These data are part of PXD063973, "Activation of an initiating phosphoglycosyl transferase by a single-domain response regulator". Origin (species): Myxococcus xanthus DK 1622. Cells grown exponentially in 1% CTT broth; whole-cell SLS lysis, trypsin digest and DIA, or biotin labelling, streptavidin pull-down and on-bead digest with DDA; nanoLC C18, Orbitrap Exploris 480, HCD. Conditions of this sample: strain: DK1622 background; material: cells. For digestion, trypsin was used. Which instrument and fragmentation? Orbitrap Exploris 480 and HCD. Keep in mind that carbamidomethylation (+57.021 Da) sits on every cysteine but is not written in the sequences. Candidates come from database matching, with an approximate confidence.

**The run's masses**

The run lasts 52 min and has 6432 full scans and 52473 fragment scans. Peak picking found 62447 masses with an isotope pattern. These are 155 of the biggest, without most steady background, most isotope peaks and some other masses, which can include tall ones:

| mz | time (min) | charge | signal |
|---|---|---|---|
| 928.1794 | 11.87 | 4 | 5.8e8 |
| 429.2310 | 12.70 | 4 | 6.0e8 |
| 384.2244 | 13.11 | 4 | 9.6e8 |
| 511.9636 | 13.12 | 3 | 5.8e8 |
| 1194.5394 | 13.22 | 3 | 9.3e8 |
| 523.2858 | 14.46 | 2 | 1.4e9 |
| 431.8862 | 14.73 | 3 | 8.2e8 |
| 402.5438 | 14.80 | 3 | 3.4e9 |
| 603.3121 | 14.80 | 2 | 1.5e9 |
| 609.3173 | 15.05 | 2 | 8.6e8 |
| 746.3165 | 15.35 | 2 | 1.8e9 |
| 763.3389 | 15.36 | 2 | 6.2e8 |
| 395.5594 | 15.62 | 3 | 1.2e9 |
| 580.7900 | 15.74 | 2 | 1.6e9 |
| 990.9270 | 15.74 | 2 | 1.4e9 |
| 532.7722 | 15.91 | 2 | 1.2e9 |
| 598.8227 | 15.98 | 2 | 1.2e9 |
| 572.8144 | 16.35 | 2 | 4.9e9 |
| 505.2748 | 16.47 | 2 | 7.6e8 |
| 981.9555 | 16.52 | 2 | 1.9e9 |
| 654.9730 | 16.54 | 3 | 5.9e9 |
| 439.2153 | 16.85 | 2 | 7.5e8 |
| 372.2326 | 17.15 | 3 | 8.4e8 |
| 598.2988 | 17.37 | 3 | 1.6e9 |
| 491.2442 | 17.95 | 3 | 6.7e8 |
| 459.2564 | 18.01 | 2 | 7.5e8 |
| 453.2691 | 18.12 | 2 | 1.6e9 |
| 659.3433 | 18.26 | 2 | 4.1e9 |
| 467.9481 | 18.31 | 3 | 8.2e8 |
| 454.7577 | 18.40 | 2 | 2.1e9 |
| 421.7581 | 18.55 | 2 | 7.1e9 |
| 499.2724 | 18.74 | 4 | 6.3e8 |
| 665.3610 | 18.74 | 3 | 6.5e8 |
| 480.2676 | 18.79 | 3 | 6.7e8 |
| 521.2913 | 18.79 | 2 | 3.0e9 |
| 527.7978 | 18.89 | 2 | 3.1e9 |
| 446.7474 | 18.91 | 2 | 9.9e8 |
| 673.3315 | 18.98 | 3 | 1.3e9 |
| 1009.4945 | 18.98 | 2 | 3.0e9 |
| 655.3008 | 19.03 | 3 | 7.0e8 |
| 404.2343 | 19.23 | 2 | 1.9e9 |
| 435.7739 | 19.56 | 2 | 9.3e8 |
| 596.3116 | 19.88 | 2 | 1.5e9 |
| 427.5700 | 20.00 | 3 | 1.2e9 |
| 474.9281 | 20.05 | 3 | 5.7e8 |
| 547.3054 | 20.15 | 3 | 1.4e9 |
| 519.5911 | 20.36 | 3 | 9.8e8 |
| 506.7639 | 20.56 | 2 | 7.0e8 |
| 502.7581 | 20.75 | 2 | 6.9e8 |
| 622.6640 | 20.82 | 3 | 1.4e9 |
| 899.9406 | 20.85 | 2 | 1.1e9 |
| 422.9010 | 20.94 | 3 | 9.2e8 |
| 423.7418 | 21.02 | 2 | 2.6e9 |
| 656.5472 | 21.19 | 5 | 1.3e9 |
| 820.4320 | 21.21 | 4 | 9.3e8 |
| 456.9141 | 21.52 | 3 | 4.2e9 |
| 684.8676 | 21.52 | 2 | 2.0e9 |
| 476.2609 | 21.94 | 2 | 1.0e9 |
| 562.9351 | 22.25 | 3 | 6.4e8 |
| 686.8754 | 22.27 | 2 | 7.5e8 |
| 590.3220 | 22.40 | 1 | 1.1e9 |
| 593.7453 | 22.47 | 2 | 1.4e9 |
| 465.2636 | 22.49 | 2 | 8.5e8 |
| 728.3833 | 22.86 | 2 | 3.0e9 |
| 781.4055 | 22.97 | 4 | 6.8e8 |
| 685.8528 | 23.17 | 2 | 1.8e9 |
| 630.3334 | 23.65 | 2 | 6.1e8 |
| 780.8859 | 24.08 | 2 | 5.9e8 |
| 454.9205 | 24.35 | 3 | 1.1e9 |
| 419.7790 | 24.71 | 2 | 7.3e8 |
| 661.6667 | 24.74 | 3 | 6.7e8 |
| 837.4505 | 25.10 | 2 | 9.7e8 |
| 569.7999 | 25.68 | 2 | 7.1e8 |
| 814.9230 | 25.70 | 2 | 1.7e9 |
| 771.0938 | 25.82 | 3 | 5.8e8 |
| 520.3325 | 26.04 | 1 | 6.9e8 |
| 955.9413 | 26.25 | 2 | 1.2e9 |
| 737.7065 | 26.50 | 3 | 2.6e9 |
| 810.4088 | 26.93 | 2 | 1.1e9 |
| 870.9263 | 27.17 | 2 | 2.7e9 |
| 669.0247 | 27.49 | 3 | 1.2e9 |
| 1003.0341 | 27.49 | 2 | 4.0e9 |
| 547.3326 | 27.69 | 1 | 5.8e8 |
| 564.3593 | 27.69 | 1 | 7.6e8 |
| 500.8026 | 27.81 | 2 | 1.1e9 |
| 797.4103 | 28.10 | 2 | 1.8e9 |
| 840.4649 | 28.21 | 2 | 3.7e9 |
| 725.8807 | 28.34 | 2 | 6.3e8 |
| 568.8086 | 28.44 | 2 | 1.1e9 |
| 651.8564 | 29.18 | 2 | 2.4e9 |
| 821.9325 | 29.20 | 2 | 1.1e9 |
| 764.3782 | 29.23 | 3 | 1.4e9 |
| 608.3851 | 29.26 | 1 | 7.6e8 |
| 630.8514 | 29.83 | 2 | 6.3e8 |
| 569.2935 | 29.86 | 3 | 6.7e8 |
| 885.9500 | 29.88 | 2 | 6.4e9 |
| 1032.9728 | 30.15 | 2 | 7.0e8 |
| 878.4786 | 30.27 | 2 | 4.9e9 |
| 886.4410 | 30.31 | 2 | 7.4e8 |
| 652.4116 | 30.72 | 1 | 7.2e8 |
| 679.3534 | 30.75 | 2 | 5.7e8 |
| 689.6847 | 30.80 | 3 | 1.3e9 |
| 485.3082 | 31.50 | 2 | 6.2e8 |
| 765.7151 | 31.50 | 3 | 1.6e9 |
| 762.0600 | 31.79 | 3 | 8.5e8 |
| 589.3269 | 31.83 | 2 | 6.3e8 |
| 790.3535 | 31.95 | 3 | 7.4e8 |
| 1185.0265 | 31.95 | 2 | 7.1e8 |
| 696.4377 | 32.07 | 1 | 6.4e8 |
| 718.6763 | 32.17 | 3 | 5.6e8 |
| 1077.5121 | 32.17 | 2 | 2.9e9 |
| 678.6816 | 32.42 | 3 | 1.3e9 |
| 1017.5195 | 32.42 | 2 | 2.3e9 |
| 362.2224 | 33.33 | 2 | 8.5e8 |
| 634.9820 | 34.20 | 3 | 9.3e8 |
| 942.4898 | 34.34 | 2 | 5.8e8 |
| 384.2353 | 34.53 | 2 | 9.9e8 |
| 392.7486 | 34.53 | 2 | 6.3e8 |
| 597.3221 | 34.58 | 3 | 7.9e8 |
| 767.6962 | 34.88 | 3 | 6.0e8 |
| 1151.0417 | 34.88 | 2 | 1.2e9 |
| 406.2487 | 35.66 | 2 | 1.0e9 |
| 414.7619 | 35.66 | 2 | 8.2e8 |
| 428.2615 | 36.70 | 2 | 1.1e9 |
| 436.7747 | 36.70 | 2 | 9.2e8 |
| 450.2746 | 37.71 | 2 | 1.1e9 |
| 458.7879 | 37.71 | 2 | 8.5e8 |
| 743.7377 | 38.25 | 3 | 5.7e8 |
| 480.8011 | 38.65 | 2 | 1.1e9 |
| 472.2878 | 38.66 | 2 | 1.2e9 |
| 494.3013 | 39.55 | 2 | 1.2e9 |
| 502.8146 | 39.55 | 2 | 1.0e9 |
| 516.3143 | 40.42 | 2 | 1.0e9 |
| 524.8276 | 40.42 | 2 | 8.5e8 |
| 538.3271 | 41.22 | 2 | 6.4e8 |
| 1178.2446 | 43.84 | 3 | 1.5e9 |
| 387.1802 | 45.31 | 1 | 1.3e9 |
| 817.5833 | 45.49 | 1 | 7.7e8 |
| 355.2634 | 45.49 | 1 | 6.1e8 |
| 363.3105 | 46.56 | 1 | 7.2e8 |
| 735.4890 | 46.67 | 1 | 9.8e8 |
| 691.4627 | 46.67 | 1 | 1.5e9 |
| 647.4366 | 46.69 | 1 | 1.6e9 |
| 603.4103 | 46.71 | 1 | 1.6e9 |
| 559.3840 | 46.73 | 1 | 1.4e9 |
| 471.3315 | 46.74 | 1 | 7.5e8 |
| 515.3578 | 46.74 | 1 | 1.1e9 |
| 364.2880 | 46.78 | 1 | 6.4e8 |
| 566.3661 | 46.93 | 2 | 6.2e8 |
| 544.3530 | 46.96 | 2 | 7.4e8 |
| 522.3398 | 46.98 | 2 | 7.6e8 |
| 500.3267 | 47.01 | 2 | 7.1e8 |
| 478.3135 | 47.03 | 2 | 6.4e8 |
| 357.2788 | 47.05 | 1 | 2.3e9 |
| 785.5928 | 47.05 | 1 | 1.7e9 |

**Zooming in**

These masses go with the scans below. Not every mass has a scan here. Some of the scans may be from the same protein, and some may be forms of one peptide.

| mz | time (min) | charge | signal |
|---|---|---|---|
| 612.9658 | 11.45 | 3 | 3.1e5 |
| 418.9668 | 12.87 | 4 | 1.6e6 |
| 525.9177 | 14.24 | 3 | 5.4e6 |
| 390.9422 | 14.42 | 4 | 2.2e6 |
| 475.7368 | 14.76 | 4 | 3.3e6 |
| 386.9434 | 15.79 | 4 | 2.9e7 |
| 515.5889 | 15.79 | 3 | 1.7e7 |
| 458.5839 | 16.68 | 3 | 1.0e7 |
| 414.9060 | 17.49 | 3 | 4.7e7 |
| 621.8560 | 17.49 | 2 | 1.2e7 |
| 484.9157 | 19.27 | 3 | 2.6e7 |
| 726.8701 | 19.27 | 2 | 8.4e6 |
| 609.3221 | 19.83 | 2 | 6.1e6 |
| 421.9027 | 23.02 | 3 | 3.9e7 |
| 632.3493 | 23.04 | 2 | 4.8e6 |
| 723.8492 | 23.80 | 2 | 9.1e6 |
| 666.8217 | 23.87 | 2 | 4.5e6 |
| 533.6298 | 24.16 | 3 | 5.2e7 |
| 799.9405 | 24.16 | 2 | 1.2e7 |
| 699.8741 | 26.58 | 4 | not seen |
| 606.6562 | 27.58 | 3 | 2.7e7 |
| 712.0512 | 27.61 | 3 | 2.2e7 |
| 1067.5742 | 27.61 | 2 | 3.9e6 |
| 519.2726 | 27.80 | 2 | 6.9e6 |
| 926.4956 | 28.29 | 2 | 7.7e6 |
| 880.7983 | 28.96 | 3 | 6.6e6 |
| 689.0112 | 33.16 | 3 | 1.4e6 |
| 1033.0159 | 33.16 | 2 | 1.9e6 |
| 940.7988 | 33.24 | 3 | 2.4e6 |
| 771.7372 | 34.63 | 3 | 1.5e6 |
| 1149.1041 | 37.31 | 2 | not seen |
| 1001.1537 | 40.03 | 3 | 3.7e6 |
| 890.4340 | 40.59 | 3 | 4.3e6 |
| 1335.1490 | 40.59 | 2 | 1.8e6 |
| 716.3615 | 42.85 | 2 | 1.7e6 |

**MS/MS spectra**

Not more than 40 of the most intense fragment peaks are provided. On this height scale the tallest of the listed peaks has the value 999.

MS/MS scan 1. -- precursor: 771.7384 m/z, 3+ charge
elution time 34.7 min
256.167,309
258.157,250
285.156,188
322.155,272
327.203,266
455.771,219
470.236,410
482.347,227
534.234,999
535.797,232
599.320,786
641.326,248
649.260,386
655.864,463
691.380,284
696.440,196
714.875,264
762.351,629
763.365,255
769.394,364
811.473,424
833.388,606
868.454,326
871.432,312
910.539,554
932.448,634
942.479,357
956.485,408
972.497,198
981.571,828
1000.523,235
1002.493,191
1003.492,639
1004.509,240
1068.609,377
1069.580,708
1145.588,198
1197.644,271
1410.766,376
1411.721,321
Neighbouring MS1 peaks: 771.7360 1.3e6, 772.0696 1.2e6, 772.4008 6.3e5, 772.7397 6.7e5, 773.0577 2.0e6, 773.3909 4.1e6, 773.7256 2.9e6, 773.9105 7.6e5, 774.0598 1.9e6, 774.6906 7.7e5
Match: AAIAASKDPMIQLAVALDPDM(+15.99)R
Probability correct: 99%
Source protein: Dipeptidyl-peptidase (MXAN_3774, Q1D5W7)
Interpreted peaks: y4 534.234, b12²⁺ 599.320, b11 1069.580, y9 1003.492, y8 932.448, y6 762.351, y7 833.388, b13²⁺ 655.864, b10-NH3²⁺ 470.236, b10 956.485, y5 649.260, y8-CH4SO 868.454, b3 256.167, b14²⁺ 691.380, y2 322.155, b12 1197.644, b4 327.203, y2-CH4SO 258.157

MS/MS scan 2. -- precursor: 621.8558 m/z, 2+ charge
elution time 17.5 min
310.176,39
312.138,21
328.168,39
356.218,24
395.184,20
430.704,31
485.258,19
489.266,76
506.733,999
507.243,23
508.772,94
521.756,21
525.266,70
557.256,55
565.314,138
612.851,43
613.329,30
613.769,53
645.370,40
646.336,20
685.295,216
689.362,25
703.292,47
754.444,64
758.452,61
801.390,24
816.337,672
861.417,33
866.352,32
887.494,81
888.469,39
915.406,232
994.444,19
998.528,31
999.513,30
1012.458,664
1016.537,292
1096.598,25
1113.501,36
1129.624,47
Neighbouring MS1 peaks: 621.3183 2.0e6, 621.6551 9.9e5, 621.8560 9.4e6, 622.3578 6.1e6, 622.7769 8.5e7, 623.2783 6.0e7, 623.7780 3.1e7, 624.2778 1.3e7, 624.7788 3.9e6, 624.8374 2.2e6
Match: LLEELRPGSTK
Probability correct: 99%
Source protein: Dipeptidyl-peptidase (MXAN_3774, Q1D5W7)
Interpreted peaks: y9 1016.537, y10²⁺ 565.314, y9²⁺ 508.772, y8 887.494, y5 489.266, b6 754.444, y7 758.452, y10 1129.624, p-H2O²⁺ 612.851, y6 645.370, y9-H2O 998.528, y9-NH3 999.513, b10 1096.598, b3 356.218, b4 485.258
Probably co-isolated: MTPVMCGSAYK (2+), giving y2 310.176, y5 525.266, y6 685.295, y7 816.337, y8 915.406, y9 1012.458, y10 1113.501

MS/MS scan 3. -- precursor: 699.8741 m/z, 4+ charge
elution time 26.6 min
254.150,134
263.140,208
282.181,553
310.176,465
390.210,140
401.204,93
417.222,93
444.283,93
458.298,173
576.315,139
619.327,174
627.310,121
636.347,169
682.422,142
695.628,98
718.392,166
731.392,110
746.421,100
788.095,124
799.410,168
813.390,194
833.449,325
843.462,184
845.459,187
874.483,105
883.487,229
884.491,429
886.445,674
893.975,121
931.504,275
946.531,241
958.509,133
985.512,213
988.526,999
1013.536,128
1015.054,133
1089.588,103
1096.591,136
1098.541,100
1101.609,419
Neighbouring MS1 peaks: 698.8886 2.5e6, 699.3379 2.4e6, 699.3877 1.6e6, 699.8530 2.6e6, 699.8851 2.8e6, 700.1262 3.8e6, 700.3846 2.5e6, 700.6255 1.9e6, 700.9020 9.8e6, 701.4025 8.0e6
Match: VYTAGLYLETPSKDGAAIISSDQIKR
Probability correct: 90%
Source protein: Chalcone isomerase domain-containing protein (MXAN_4947, Q1D2M0)
Interpreted peaks: y7 833.449, y8 946.531, b2 263.140, y24³⁺ 845.459, y16²⁺ 843.462, y20²⁺ 1096.591, y19²⁺ 1015.054, y18²⁺ 958.509, y22³⁺ 788.095, y17²⁺ 893.975, y20³⁺ 731.392, y6 746.421, p-NH3⁴⁺ 695.628, y7²⁺ 417.222

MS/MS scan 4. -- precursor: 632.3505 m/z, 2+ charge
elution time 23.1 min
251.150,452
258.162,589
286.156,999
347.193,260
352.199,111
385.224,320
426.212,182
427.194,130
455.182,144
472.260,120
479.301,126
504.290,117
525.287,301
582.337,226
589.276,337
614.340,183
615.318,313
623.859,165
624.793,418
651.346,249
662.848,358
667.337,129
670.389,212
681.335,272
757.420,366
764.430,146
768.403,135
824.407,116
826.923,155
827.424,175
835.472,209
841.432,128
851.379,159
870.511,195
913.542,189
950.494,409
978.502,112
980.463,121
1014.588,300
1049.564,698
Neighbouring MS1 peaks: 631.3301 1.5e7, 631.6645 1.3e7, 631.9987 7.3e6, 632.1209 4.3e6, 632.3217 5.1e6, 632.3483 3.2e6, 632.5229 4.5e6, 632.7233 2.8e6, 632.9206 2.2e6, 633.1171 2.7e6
Match: TIVDAIGDGFKK
Probability correct: 99%
Source protein: Chalcone isomerase domain-containing protein (MXAN_4947, Q1D2M0)
Interpreted peaks: y10 1049.564, y9 950.494, y10²⁺ 525.287, y6 651.346, b7 670.389, y8 835.472, y7 764.430, y4 479.301, b9-H2O 824.407

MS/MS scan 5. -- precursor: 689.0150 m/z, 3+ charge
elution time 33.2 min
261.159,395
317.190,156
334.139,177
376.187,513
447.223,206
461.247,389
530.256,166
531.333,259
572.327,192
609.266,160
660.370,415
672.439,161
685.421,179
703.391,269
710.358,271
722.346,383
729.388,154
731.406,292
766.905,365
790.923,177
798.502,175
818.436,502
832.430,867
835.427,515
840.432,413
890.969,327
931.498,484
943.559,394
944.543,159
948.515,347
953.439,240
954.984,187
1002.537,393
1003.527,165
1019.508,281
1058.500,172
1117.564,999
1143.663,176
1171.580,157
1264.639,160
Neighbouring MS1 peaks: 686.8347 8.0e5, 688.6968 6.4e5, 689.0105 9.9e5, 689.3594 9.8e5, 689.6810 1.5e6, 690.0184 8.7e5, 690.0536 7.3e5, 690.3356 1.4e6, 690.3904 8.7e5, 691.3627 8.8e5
Match: LGVYEALTDGPMSAETLAAR
Probability correct: 90%
Source protein: O-methyltransferase (MXAN_6628, Q1CXX7)
Interpreted peaks: y8 818.436, y6 660.370, y7 731.406, b10 1019.508, y5 531.333, y3 317.190
Probably co-isolated: LFDAVEQLTWR (2+), giving b2 261.159, b3 376.187, b4 447.223, y5 703.391, y6 832.430, y7 931.498, y8 1002.537, y9 1117.564, y10 1264.639

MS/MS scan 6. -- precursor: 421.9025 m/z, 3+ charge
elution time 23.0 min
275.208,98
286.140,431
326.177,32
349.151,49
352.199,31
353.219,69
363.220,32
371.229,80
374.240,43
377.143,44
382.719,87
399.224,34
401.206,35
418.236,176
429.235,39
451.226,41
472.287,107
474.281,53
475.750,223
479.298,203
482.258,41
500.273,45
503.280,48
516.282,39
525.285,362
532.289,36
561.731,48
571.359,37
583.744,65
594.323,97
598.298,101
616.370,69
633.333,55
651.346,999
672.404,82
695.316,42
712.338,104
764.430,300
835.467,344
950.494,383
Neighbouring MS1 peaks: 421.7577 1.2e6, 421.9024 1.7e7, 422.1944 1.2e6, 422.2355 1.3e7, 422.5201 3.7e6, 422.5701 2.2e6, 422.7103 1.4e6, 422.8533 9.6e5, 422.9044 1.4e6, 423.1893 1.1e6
Same neutral mass as scan 4, at another charge and at about the same time. Recurring here: that scan's y4, y6, y7, y8, y9 and y10²⁺.
Match: TIVDAIGDGFKK
Probability correct: 99%
Source protein: Chalcone isomerase domain-containing protein (MXAN_4947, Q1D2M0)
Interpreted peaks: y6 651.346, internal VDA 286.140, y9 950.494, y10²⁺ 525.285, y8 835.467, y7 764.430, y9²⁺ 475.750, y4 479.298, y8²⁺ 418.236, y2 275.208, y5 594.323, y7²⁺ 382.719, y6-H2O 633.333, b5 500.273, internal GDGF 377.143, b5-H2O 482.258, y10-H2O²⁺ 516.282, b4 429.235, internal IVDA 399.224, y6²⁺ 326.177

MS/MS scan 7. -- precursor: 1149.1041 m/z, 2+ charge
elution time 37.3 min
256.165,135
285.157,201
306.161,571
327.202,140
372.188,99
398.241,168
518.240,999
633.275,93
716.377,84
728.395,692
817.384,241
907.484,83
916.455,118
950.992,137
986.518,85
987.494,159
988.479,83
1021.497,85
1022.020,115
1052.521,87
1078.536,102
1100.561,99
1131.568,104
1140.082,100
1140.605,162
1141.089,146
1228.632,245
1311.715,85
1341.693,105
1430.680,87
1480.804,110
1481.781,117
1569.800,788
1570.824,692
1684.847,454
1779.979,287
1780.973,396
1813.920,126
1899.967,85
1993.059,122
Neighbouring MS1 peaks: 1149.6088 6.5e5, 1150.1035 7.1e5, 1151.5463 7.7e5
Compared with scan 1, this peptide measures about 16.00 Da lighter. Shared peaks include that scan's b3 and b4. Shifted by that mass: that scan's y2 to 306.161, y4 to 518.240, y5 to 633.275, y7 to 817.384, y8 to 916.455.
Match: AAIAASKDPMIQLAVALDPDMR
Probability correct: 99%
Source protein: Dipeptidyl-peptidase (MXAN_3774, Q1D5W7)
Interpreted peaks: y4 518.240, y14 1569.800, b8 728.395, y2 306.161, y15 1684.847, b18 M+1 1780.973, b18 1779.979, y11 1228.632, y7 817.384, b5 398.241, p-NH3²⁺ 1140.605, y9 987.494, b4 327.202, b3 256.165, y8 916.455, b15 1480.804, y12 1341.693, p-H2O²⁺ 1140.082, y10 1100.561, y5 633.275, y17 1899.967

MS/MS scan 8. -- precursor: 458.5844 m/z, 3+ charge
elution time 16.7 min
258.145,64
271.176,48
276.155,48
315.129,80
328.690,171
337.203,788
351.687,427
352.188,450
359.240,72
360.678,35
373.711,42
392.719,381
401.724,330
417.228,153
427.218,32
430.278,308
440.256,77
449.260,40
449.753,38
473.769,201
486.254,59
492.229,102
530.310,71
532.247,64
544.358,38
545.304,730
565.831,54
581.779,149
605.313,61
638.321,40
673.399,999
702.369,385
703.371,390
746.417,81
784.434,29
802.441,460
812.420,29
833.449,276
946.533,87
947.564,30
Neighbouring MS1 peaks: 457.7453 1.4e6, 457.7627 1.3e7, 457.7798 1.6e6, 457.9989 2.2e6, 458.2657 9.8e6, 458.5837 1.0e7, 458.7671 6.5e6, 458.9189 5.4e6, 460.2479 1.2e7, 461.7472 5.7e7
Relative to scan 3, the neutral mass is about 1422.74 Da lighter. Shared peaks include scan 3's y6, y7, y7²⁺ and y8.
Match: DGAAIISSDQIKR
Probability correct: 90%
Source protein: Chalcone isomerase domain-containing protein (MXAN_4947, Q1D2M0)
Interpreted peaks: y7 833.449, y8²⁺ 473.769, y7²⁺ 417.228, y8 946.533, y6 746.417, b4 315.129, y9²⁺ 530.310, y10²⁺ 565.831, y6²⁺ 373.711, y4 544.358

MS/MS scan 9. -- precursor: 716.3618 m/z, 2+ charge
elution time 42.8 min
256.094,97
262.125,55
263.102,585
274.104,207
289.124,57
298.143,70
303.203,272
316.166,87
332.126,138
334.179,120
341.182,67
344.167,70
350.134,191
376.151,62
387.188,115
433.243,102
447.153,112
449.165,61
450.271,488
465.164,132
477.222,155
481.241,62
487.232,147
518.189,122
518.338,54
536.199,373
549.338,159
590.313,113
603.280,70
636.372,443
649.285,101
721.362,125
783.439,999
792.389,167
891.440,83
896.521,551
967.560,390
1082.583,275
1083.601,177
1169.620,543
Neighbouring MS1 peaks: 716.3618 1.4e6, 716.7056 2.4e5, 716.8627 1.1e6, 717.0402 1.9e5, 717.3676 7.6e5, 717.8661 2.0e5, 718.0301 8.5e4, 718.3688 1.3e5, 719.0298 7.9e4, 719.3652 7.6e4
Match: DFSDALFSVFVGK
Probability correct: 99%
Source protein: Chalcone isomerase domain-containing protein (MXAN_4947, Q1D2M0)
Interpreted peaks: y7 783.439, b2 263.102, y8 896.521, y11 1169.620, y4 450.271, y6 636.372, y9 967.560, b5 536.199, y10 1082.583, y3 303.203, internal SDA 274.104, b3 350.134, y5 549.338, b3-H2O 332.126, b4 465.164, b5-H2O 518.189, internal FSV 334.179, internal SDAL 387.188, b4-H2O 447.153, y4-NH3 433.243, b6 649.285, internal SDA-H2O 256.094, internal FSV-H2O 316.166, internal FSVF 481.241

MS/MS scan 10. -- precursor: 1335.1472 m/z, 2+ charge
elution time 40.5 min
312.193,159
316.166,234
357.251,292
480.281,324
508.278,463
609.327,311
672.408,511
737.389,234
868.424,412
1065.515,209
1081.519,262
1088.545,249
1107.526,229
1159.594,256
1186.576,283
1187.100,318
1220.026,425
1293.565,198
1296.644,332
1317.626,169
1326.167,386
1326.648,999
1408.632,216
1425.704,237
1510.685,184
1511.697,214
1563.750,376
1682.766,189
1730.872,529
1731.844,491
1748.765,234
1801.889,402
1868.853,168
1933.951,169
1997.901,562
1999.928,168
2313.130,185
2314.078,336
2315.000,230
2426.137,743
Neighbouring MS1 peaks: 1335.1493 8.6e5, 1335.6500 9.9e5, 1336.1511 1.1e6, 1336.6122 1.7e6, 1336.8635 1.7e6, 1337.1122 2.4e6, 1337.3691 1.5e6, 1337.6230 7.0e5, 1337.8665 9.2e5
Match: (-17.03)-QVSPITQMAGTFEHATGEEPFALPK
Probability correct: 99%
Source protein: Dipeptidyl-peptidase (MXAN_3774, Q1D5W7)
Interpreted peaks: p-NH3²⁺ 1326.648, b23 2426.137, b19 1997.901, y16 1730.872, y6 672.408, b5 508.278, b8 868.424, y17 1801.889, p-H2O²⁺ 1326.167, b15-H2O 1563.750, y12 1296.644, a5 480.281, b6 609.327, y3 357.251, y22²⁺ 1186.576, y20²⁺ 1081.519, y11 1159.594, y10 1088.545, y13 1425.704, b7 737.389, internal PFA 316.166, b14 M+1 1511.697, b16 1682.766, b14 1510.685, b18 1868.853, internal PIT 312.193

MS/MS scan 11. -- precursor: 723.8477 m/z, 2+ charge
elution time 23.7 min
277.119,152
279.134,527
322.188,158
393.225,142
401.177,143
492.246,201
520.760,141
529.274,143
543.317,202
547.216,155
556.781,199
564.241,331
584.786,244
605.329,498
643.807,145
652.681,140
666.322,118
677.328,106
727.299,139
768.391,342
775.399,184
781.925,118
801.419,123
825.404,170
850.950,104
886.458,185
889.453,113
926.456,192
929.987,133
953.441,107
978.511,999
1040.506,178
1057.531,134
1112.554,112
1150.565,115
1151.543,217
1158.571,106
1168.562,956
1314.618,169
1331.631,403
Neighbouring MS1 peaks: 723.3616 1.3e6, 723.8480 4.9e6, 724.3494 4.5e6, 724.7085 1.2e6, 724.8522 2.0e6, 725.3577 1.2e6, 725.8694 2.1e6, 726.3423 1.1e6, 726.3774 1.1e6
Match: SKFEIYGTNQYP
Probability correct: 99%
Source protein: Dipeptidyl-peptidase (MXAN_3774, Q1D5W7)
Interpreted peaks: b10 1168.562, y2 279.134, b5 605.329, b11 1331.631, b6 768.391, b10²⁺ 584.786, b10-NH3 1151.543, b4 492.246, b8 926.456, b9 1040.506, b7 825.404, b11-NH3 1314.618, internal FE 277.119, internal GTNQ 401.177, b9²⁺ 520.760, b11²⁺ 666.322, b10-H2O 1150.565

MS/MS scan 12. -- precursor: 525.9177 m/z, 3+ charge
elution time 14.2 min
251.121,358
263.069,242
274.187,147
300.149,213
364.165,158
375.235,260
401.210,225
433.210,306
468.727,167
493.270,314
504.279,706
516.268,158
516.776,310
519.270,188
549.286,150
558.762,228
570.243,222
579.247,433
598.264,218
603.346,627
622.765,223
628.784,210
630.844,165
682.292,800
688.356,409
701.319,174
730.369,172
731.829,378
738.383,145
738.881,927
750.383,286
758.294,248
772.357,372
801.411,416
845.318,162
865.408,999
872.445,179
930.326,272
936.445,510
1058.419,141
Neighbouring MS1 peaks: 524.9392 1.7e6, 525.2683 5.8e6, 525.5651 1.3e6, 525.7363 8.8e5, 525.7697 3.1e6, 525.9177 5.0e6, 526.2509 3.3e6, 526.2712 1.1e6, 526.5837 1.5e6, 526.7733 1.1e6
Match: IVSCHDDSLDKVST
Probability correct: 90%
Source protein: Uncharacterized protein (MXAN_1359, Q1DCK7)
Interpreted peaks: y12²⁺ 682.292, y13²⁺ 731.829, y10²⁺ 558.762, y5 549.286
Probably co-isolated: LADM(+15.99)VETVR (2+), giving y2 274.187, y3 375.235, y4 504.279, y5 603.346, y6 750.383, y7 865.408, y8 936.445

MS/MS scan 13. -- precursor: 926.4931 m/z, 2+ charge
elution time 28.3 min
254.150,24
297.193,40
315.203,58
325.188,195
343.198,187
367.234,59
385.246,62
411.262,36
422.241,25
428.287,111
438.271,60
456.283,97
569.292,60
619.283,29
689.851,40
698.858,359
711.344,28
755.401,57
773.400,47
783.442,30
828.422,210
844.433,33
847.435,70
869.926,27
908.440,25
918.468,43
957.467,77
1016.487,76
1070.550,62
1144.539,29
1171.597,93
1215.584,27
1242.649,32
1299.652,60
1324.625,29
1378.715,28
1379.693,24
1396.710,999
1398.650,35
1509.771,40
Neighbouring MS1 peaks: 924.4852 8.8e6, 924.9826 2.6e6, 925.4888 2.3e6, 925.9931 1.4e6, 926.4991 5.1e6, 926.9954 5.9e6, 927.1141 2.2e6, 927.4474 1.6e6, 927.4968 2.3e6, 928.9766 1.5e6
Match: AASLLPGATLEPAEEGAVR
Probability correct: 90%
Source protein: Uncharacterized protein (MXAN_1359, Q1DCK7)
Interpreted peaks: y14 1396.710, y14²⁺ 698.858, y8 828.422, b4-H2O 325.188, b4 343.198, a5 428.287, b5 456.283, y11 1171.597, y9 957.467, internal ASLL 385.246, y10 1070.550, internal PGATLE 569.292, b5-H2O 438.271, y13 1299.652, a4 315.203, y15²⁺ 755.401, y14-H2O²⁺ 689.851, internal SLLP 411.262, y14-NH3 1379.693

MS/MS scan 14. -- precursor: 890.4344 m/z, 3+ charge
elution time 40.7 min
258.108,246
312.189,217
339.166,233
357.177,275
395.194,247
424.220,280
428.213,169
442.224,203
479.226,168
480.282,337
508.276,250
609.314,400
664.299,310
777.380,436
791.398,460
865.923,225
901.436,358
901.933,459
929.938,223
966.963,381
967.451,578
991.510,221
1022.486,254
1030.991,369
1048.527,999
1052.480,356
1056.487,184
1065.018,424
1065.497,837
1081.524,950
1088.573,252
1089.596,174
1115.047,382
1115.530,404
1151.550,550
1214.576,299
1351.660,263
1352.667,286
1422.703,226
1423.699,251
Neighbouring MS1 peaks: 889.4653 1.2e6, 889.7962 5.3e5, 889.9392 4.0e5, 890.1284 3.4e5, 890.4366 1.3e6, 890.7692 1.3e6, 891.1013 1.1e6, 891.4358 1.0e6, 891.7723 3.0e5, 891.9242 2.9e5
The same neutral mass as scan 10, at another charge and at about the same time. Recurring here: scan 10's b5, b6 and y20²⁺.
Match: (-17.03)-QVSPITQMAGTFEHATGEEPFALPK
Probability correct: 90%
Source protein: Dipeptidyl-peptidase (MXAN_3774, Q1D5W7)
Interpreted peaks: y20²⁺ 1081.524, y17²⁺ M+1 901.933, b6 609.314, y18²⁺ 966.963, y19²⁺ 1030.991, y17²⁺ 901.436, a5 480.282, y19-NH3²⁺ 1022.486, y10 1088.573, b5 508.276, b4 395.194, y16²⁺ 865.923, internal PIT 312.189

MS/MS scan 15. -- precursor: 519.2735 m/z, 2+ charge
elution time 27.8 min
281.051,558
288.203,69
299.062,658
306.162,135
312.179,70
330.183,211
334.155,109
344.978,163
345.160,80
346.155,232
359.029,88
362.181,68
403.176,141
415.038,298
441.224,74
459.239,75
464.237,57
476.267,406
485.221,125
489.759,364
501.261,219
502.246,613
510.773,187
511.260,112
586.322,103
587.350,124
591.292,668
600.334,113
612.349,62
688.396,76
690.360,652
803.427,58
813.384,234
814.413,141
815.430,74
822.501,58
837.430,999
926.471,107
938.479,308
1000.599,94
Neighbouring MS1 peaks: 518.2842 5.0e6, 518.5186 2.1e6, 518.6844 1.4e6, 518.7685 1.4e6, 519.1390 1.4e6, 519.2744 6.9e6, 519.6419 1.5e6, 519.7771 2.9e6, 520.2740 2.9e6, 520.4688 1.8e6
Match: VTFVDGLMR
Probability correct: 99%
Source protein: Uncharacterized protein (MXAN_1359, Q1DCK7)
Interpreted peaks: y7 837.430, y5 591.292, y6 690.360, y4 476.267, y8 938.479, b3-H2O 330.183, y2 306.162, y4-NH3 459.239

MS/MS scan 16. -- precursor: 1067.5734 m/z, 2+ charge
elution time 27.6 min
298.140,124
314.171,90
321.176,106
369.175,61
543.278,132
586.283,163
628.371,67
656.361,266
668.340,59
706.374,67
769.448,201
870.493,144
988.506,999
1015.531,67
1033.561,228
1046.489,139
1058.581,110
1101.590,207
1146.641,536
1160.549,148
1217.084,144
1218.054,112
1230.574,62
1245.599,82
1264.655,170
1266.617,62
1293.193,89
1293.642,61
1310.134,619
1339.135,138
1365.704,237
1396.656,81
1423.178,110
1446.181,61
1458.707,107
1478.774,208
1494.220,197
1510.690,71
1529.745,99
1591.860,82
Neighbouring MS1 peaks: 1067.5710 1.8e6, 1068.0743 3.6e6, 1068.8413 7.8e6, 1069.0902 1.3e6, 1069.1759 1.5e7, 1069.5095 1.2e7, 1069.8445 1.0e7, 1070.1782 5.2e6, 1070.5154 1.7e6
Match: KGDELILTYIPGQGTQVSSK
Probability correct: 90%
Source protein: Chalcone isomerase domain-containing protein (MXAN_4947, Q1D2M0)
Interpreted peaks: y10 988.506, b10 1146.641, b6 656.361, y13 1365.704, b9 1033.561, y14 1478.774, y11 1101.590, b7 769.448, y12 1264.655, b8 870.493, b5 543.278, y3 321.176, y15 1591.860, y7 706.374, a6 628.371

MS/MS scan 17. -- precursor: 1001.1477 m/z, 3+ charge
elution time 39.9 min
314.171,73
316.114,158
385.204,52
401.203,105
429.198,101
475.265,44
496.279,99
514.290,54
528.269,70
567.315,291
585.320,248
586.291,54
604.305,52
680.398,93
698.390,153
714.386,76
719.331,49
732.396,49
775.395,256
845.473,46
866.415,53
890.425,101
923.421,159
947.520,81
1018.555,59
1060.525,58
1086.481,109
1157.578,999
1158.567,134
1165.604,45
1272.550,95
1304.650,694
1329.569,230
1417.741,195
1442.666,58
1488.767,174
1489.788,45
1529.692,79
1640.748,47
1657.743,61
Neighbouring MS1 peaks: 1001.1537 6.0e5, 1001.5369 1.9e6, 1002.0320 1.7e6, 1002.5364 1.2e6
Match: DAEIVGIVFDGNIQSLGGEYGFDESVNR picked at isotope +1
Probability correct: 98%
Source protein: Dipeptidyl-peptidase (MXAN_3774, Q1D5W7)
Interpreted peaks: y12 1329.569, y8 923.421, b3 316.114, y9 1086.481, a4 401.203, b4 429.198, y11 1272.550, y14 1529.692, internal AEI 314.171, b5 528.269, y15 1657.743, y13 1442.666, y5-H2O 586.291, y5 604.305, y6 719.331, y4 475.265

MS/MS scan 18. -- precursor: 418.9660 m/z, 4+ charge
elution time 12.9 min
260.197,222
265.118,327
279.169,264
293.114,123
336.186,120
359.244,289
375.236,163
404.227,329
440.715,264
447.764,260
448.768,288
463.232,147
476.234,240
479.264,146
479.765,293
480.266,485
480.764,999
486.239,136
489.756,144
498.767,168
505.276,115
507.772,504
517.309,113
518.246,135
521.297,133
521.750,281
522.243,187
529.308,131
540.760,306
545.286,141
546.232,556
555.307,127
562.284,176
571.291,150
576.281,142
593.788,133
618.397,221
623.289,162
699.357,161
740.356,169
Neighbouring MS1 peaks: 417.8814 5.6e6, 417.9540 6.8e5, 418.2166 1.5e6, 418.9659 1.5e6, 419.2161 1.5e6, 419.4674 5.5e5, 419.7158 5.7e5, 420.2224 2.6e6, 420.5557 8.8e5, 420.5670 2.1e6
Match: MREELGSDHPFVKK
Probability correct: 90%
Source protein: Dipeptidyl-peptidase (MXAN_3774, Q1D5W7)
Interpreted peaks: b4 546.232, y9²⁺ 507.772, y5 618.397, y9-H2O²⁺ 498.767, y8²⁺ 479.264, y10-H2O²⁺ 555.307

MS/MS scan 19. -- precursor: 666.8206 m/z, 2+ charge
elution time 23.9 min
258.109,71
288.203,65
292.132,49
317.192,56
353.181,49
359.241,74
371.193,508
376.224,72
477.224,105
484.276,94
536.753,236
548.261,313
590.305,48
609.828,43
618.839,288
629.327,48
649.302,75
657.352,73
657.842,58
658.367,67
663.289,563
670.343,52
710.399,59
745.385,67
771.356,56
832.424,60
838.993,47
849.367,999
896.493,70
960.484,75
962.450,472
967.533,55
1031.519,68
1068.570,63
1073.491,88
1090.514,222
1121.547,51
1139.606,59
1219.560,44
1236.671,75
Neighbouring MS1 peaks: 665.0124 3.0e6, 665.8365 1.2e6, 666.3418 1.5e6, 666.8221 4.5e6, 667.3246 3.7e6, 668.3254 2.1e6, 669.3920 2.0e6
Match: LEQLWDACAAR
Probability correct: 99%
Source protein: Uncharacterized protein (MXAN_1359, Q1DCK7)
Interpreted peaks: y7 849.367, y6 663.289, b3 371.193, y8 962.450, y5 548.261, y9-H2O²⁺ 536.753, y9 1090.514, y4 477.224, b4 484.276, y9-NH3 1073.491, internal EQ 258.109, y3 317.192, b3-H2O 353.181, y10 1219.560

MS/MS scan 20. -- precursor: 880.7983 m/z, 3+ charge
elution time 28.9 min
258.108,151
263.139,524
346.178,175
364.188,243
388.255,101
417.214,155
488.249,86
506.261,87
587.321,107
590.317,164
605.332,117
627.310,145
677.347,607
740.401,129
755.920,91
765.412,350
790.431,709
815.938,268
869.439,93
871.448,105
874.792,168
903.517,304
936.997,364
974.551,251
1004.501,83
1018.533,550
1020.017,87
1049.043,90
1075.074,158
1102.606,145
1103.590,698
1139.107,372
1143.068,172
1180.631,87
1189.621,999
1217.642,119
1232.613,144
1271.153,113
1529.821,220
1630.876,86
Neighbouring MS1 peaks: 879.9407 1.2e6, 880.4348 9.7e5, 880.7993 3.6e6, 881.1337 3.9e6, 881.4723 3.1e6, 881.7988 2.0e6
Relative to scan 3, the neutral mass is about 156.09 Da lighter. The peaks in common include that scan's b2. Shifted by that mass, divided by the ion's charge: scan 3's y6 to 590.317 (y5 here), y7 to 677.347 (y6 here), y8 to 790.431 (y7 here), y16²⁺ to 765.412 (y15²⁺ here), y17²⁺ to 815.938 (y16²⁺ here).
Match: VYTAGLYLETPSKDGAAIISSDQIK
Probability correct: 99%
Source protein: Chalcone isomerase domain-containing protein (MXAN_4947, Q1D2M0)
Interpreted peaks: y23²⁺ 1189.621, y7 790.431, y21²⁺ 1103.590, y6 677.347, y19²⁺ 1018.533, b2 263.139, y22²⁺ 1139.107, y18²⁺ 936.997, y15²⁺ 765.412, y8 903.517, y16²⁺ 815.938, y9 974.551, b3 364.188, y15 1529.821, b3-H2O 346.178, p-H2O³⁺ 874.792, y5 590.317, y20²⁺ 1075.074, b4-H2O 417.214, y11 1102.606, y12 1217.642, b6 605.332, y24²⁺ 1271.153, b6-H2O 587.321, y17-H2O²⁺ 871.448, y3 388.255, b17²⁺ 869.439, y23-H2O²⁺ 1180.631, y16 1630.876

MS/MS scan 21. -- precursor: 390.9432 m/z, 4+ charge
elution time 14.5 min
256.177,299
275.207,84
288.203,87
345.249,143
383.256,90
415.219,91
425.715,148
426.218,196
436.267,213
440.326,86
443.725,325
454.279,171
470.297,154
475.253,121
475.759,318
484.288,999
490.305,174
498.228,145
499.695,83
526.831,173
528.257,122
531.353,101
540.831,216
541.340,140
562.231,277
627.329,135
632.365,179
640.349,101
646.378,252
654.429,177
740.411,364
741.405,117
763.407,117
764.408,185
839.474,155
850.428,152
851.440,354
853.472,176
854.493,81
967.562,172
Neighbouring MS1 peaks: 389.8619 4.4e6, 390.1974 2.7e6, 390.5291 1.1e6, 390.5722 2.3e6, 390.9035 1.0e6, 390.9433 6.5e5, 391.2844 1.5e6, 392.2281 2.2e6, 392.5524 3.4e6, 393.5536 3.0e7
Match: M(+15.99)REELGSDHPFVK
Probability correct: 90%
Source protein: Dipeptidyl-peptidase (MXAN_3774, Q1D5W7)
Interpreted peaks: y8²⁺ 443.725, b4 562.231, y4 490.305, b4-CH4SO 498.228, y7²⁺ 415.219

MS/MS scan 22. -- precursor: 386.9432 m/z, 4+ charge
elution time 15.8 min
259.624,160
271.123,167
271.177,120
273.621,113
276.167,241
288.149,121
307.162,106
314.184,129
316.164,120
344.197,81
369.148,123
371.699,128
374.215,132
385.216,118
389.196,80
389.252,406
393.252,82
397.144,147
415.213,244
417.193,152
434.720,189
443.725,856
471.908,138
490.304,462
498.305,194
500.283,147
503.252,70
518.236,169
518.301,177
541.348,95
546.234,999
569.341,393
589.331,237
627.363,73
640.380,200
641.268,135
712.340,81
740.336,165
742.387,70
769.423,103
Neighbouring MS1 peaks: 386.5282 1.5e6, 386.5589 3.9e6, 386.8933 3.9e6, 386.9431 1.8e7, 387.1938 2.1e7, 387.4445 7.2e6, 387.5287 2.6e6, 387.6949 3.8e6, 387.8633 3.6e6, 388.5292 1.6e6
Compared with scan 21, the neutral mass is about 16.00 Da lighter. Recurring here: that scan's y4, y7²⁺ and y8²⁺. Moved by the same mass: scan 21's b4 to 546.234.
Match: MREELGSDHPFVK
Probability correct: 99%
Source protein: Dipeptidyl-peptidase (MXAN_3774, Q1D5W7)
Interpreted peaks: b4 546.234, y8²⁺ 443.725, y4 490.304, y7²⁺ 415.213, y8-H2O²⁺ 434.720, a4 518.236, b2-NH3 271.123, b3 417.193, internal GSDH 397.144, y12³⁺ 471.908, y5²⁺ 314.184, y6²⁺ 371.699, b2 288.149, b4²⁺ 273.621, y3 393.252, internal PFV 344.197, a3 389.196, y5 627.363, y6 742.387
Probably co-isolated: VRELAAEITR (3+), giving y2 276.167, y3 389.252, b4 498.305, b5 569.341, y5 589.331, b6 640.380, b7 769.423

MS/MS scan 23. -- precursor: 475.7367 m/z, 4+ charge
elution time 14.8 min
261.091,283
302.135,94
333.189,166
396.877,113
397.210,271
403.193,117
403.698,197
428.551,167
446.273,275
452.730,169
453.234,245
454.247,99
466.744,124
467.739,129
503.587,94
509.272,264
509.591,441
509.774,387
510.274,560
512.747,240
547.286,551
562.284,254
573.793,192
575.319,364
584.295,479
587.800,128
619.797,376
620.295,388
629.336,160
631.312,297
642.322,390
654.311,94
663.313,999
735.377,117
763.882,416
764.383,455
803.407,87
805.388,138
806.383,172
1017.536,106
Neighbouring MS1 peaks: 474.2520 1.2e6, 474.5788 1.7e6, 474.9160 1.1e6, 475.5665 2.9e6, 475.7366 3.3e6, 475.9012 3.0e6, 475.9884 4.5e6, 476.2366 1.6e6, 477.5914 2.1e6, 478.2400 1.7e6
Match: MELGSVHEGQEKEISAR
Probability correct: 99%
Source protein: Uncharacterized protein (MXAN_1359, Q1DCK7)
Interpreted peaks: b12²⁺ 663.313, y15³⁺ 547.286, y14²⁺ M+1 764.383, y14³⁺ 509.591, y14²⁺ 763.882, y11²⁺ 642.322, y5 575.319, b2 261.091, y4 446.273, y9²⁺ 509.272, y10²⁺ 573.793, y11³⁺ 428.551, y3 333.189, y13²⁺ 735.377, y9 1017.536, b12-H2O²⁺ 654.311

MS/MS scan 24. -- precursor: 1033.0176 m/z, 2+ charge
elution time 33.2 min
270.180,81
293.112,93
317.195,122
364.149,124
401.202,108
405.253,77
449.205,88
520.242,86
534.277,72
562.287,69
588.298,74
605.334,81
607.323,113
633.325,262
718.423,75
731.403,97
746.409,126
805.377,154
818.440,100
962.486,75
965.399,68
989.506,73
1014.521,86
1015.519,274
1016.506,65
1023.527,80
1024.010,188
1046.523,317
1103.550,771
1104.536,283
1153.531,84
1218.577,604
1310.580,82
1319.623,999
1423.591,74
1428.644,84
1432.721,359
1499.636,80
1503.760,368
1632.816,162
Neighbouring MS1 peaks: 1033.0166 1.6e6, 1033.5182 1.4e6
Same neutral mass as scan 5, in a different charge state and at about the same time. The peaks in common include scan 5's y3, y7 and y8.
Match: LGVYEALTDGPMSAETLAAR
Probability correct: 99%
Source protein: O-methyltransferase (MXAN_6628, Q1CXX7)
Interpreted peaks: y13 1319.623, y11 1103.550, y12 1218.577, y15 1503.760, y14 1432.721, y10 1046.523, b6 633.325, p-H2O²⁺ 1024.010, y16 1632.816, b7 746.409, internal YEA 364.149, y3 317.195, internal ALTD 401.202, y8 818.440, y7 731.403, internal YE 293.112, internal GVYE 449.205, b3 270.180, a6 605.334, b9 962.486, b5 562.287

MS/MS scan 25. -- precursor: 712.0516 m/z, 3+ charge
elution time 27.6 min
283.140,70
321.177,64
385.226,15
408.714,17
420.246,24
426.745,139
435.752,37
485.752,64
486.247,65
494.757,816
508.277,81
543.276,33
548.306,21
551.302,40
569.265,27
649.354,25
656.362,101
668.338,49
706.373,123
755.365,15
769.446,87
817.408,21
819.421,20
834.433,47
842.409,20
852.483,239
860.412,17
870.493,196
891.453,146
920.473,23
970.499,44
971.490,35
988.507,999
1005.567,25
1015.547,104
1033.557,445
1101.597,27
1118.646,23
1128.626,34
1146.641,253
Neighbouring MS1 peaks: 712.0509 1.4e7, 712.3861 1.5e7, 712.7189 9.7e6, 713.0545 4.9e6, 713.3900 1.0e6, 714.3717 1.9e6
Same neutral mass as scan 16, in a different charge state and at about the same time. Shared peaks include that scan's b7, b8, b9, b10, y3, y7, y10 and y11.
Match: KGDELILTYIPGQGTQVSSK
Probability correct: 99%
Source protein: Chalcone isomerase domain-containing protein (MXAN_4947, Q1D2M0)
Interpreted peaks: y10 988.507, y10²⁺ 494.757, b9 1033.557, b10 1146.641, b8-H2O 852.483, b8 870.493, y9 891.453, b8-H2O²⁺ 426.745, y7 706.373, b9-H2O 1015.547, b6 656.362, b7 769.446, b9-H2O²⁺ 508.277, b3-H2O 283.140, y10-NH3²⁺ 486.247, y10-H2O²⁺ 485.752, y3 321.177, y8 834.433, y10-H2O 970.499, y11²⁺ 551.302, b8²⁺ 435.752, b10-H2O 1128.626, b5 543.276, internal PGQGTQ 569.265, y11 1101.597, a9 1005.567, y6 649.354, y4 420.246, a10 1118.646, y8-NH3 817.408, y5 548.306, y8-H2O²⁺ 408.714, b7²⁺ 385.226

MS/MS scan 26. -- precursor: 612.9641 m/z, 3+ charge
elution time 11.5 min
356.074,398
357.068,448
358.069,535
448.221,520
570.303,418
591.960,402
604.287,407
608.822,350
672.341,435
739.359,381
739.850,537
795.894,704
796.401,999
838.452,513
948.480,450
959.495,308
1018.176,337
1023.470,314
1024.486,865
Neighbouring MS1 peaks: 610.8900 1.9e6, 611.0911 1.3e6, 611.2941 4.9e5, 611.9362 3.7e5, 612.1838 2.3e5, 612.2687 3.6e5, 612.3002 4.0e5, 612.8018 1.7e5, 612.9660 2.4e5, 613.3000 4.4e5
Match: no reliable match

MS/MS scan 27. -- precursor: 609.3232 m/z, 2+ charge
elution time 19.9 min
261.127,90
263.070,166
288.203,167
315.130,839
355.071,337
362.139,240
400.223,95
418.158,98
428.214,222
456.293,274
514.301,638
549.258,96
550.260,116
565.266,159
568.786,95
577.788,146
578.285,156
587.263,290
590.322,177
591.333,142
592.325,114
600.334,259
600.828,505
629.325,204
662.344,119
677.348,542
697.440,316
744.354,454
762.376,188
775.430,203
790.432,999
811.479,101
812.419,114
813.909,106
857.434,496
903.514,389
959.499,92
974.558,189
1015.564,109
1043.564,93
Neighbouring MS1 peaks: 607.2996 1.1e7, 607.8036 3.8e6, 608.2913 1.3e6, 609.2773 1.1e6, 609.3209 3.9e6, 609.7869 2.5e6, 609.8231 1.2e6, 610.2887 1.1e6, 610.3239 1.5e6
Relative to scan 8, this peptide measures about 156.10 Da lighter. Recurring here: scan 8's b4. Shifted by that mass: scan 8's y6 to 590.322 (y5 here), y7 to 677.348 (y6 here), y8 to 790.432 (y7 here).
Match: DGAAIISSDQIK
Probability correct: 90%
Source protein: Chalcone isomerase domain-containing protein (MXAN_4947, Q1D2M0)
Interpreted peaks: y7 790.432, b4 315.130, y6 677.348, y8 903.514, b5 428.214, y9 974.558, y5 590.322, internal SSDQ 418.158

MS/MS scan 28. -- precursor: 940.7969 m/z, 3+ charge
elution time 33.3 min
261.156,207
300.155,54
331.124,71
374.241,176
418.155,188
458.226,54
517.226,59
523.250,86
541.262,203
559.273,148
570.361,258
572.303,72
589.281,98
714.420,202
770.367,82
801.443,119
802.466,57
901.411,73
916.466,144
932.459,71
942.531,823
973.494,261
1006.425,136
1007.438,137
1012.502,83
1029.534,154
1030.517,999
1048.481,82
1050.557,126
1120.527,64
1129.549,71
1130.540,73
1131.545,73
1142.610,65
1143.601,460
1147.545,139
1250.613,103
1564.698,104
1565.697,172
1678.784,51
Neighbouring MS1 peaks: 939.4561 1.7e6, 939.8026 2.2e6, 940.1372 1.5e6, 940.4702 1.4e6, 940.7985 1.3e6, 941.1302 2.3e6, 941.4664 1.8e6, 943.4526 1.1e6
Match: ALDGTTPMNFVSTNDIIGGN(+0.98)SGSPVINK
Probability correct: 98%
Source protein: Dipeptidyl-peptidase (MXAN_3774, Q1D5W7)
Interpreted peaks: y11 1030.517, y12 1143.601, y10 973.494, y5 570.361, y2 261.156, b6-H2O 541.262, y7 714.420, internal STND 418.155, y3 374.241, b15 M+1 1565.697, b6 559.273, y9 916.466, b11 1147.545, y8 801.443, b15 1564.698, internal PMNFV 589.281, y11-H2O 1012.502, b10 1048.481, b9 901.411, y22²⁺ 1131.545, y12²⁺ 572.303, internal TND 331.124, b5 458.226, b3 300.155

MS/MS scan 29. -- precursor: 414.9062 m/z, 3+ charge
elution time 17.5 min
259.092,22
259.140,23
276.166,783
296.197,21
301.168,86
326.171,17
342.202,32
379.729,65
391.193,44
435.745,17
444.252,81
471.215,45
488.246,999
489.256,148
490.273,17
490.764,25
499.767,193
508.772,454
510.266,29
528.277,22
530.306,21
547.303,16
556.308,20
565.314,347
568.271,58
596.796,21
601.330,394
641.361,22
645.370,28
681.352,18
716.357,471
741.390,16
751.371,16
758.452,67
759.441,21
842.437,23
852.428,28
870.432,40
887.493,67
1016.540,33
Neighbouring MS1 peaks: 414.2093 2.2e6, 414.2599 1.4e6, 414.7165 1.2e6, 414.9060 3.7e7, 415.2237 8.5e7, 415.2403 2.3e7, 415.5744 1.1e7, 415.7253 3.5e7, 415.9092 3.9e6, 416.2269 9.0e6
Same neutral mass as scan 2, at another charge and at about the same time. Recurring here: that scan's y6, y7, y8, y9, y9²⁺ and y10²⁺.
Match: LLEELRPGSTK
Probability correct: 99%
Source protein: Dipeptidyl-peptidase (MXAN_3774, Q1D5W7)
Interpreted peaks: y9²⁺ 508.772, y10²⁺ 565.314, y9-H2O²⁺ 499.767, y8²⁺ 444.252, y8 887.493, y7 758.452, y7²⁺ 379.729, y9 1016.540, y6 645.370, internal EELR 528.277, y10-H2O²⁺ 556.308
Probably co-isolated: IDIPDTR (2+), giving y2 276.166, b3 342.202, y3 391.193, y4 488.246, y5 601.330, y6 716.357

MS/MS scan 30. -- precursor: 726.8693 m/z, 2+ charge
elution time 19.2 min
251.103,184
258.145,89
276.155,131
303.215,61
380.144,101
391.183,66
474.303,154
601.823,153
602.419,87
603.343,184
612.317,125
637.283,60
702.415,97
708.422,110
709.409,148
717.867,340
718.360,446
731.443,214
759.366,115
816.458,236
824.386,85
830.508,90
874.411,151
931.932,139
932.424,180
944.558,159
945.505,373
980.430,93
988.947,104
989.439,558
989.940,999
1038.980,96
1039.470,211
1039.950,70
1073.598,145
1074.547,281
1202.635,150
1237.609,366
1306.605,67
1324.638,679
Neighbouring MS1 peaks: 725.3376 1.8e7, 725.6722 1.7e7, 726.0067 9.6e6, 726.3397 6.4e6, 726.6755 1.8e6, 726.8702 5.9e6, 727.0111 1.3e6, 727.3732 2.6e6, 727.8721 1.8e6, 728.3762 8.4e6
Match: KSYEENVESVIR
Probability correct: 99%
Source protein: Dipeptidyl-peptidase (MXAN_3774, Q1D5W7)
Interpreted peaks: y11 1324.638, p-NH3²⁺ 718.360, y8 945.505, y10 1237.609, p-H2O²⁺ 717.867, y9 1074.547, y7 816.458, y5 603.343, internal SY 251.103, y4 474.303, internal SYE 380.144, y6 702.415, b5 637.283

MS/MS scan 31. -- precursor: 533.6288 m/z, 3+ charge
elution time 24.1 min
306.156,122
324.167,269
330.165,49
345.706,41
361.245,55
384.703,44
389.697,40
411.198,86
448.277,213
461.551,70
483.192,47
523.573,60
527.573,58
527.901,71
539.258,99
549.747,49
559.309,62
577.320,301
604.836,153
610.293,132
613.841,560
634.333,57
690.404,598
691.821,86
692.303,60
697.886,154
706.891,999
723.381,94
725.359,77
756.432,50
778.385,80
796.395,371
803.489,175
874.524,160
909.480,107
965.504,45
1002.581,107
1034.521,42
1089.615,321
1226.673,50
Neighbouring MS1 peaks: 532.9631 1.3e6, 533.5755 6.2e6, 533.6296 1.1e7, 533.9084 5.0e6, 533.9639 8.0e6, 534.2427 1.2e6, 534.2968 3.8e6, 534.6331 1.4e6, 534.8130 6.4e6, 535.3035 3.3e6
Match: SVSVHSQAIIESLTK
Probability correct: 99%
Source protein: Dipeptidyl-peptidase (MXAN_3774, Q1D5W7)
Interpreted peaks: y13²⁺ 706.891, y6 690.404, y11²⁺ 613.841, b8 796.395, y10 1089.615, y5 577.320, internal SVH 324.167, y4 448.277, y7 803.489, y8 874.524, y13-H2O²⁺ 697.886, y11-H2O²⁺ 604.836, internal SVH-H2O 306.156, b9 909.480, y9 1002.581, internal SVHS 411.198, b8-H2O 778.385, b7 725.359, y5-H2O 559.309, y3 361.245, y14²⁺ 756.432, y11 1226.673, internal IES 330.165, y6²⁺ 345.706, b8-H2O²⁺ 389.697

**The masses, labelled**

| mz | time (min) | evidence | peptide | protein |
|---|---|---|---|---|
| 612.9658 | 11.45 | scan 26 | unlabelled | - |
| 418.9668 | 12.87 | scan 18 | MREELGSDHPFVKK | Dipeptidyl-peptidase (Q1D5W7) |
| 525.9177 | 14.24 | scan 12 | IVSCHDDSLDKVST | Uncharacterized protein (Q1DCK7) |
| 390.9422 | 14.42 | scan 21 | M(+15.99)REELGSDHPFVK | Dipeptidyl-peptidase (Q1D5W7) |
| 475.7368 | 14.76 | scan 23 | MELGSVHEGQEKEISAR | Uncharacterized protein (Q1DCK7) |
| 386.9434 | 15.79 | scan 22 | MREELGSDHPFVK | Dipeptidyl-peptidase (Q1D5W7) |
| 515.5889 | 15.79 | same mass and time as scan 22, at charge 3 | MREELGSDHPFVK | Dipeptidyl-peptidase (Q1D5W7) |
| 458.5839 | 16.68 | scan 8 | DGAAIISSDQIKR | Chalcone isomerase domain-containing protein (Q1D2M0) |
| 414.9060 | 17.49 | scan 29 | LLEELRPGSTK | Dipeptidyl-peptidase (Q1D5W7) |
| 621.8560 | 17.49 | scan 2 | LLEELRPGSTK | Dipeptidyl-peptidase (Q1D5W7) |
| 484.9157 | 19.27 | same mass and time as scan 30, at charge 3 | KSYEENVESVIR | Dipeptidyl-peptidase (Q1D5W7) |
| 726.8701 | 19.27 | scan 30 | KSYEENVESVIR | Dipeptidyl-peptidase (Q1D5W7) |
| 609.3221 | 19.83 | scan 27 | DGAAIISSDQIK | Chalcone isomerase domain-containing protein (Q1D2M0) |
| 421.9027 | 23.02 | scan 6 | TIVDAIGDGFKK | Chalcone isomerase domain-containing protein (Q1D2M0) |
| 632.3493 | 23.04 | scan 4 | TIVDAIGDGFKK | Chalcone isomerase domain-containing protein (Q1D2M0) |
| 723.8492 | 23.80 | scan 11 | SKFEIYGTNQYP | Dipeptidyl-peptidase (Q1D5W7) |
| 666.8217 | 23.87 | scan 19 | LEQLWDACAAR | Uncharacterized protein (Q1DCK7) |
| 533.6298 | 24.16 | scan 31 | SVSVHSQAIIESLTK | Dipeptidyl-peptidase (Q1D5W7) |
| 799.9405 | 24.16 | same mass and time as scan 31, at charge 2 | SVSVHSQAIIESLTK | Dipeptidyl-peptidase (Q1D5W7) |
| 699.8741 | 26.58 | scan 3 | VYTAGLYLETPSKDGAAIISSDQIKR | Chalcone isomerase domain-containing protein (Q1D2M0) |
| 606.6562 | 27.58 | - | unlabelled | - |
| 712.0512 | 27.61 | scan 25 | KGDELILTYIPGQGTQVSSK | Chalcone isomerase domain-containing protein (Q1D2M0) |
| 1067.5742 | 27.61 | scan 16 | KGDELILTYIPGQGTQVSSK | Chalcone isomerase domain-containing protein (Q1D2M0) |
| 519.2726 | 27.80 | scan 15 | VTFVDGLMR | Uncharacterized protein (Q1DCK7) |
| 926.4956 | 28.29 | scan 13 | AASLLPGATLEPAEEGAVR | Uncharacterized protein (Q1DCK7) |
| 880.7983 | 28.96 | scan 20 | VYTAGLYLETPSKDGAAIISSDQIK | Chalcone isomerase domain-containing protein (Q1D2M0) |
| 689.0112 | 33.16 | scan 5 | LGVYEALTDGPMSAETLAAR | O-methyltransferase (Q1CXX7) |
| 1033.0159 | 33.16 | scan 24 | LGVYEALTDGPMSAETLAAR | O-methyltransferase (Q1CXX7) |
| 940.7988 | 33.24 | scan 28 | ALDGTTPMNFVSTNDIIGGN(+0.98)SGSPVINK | Dipeptidyl-peptidase (Q1D5W7) |
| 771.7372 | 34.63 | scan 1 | AAIAASKDPMIQLAVALDPDM(+15.99)R | Dipeptidyl-peptidase (Q1D5W7) |
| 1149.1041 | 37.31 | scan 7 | AAIAASKDPMIQLAVALDPDMR | Dipeptidyl-peptidase (Q1D5W7) |
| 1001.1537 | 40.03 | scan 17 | DAEIVGIVFDGNIQSLGGEYGFDESVNR picked at isotope +1 | Dipeptidyl-peptidase (Q1D5W7) |
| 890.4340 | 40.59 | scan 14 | (-17.03)-QVSPITQMAGTFEHATGEEPFALPK | Dipeptidyl-peptidase (Q1D5W7) |
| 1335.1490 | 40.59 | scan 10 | (-17.03)-QVSPITQMAGTFEHATGEEPFALPK | Dipeptidyl-peptidase (Q1D5W7) |
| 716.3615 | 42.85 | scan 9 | DFSDALFSVFVGK | Chalcone isomerase domain-containing protein (Q1D2M0) |

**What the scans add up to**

- Scans 1, 2, 7, 10, 11, 14, 17, 18, 21, 22, 28, 29, 30 and 31: 10 peptides of Dipeptidyl-peptidase (MXAN_3774, Q1D5W7). These scans cover residues 459-472, 507-528, 532-543, 552-563, 585-609, 617-687 and 694-704 of its 714 residues.
- Scans 3, 4, 6, 8, 9, 16, 20, 25 and 27: 7 peptides of Chalcone isomerase domain-containing protein (MXAN_4947, Q1D2M0). These scans cover residues 54-79, 92-103, 128-147 and 158-170 of its 185 residues.
- Scans 12, 13, 15, 19 and 23: 5 peptides of Uncharacterized protein (MXAN_1359, Q1DCK7). These scans cover residues 135-162, 268-286, 291-299 and 327-340 of its 340 residues.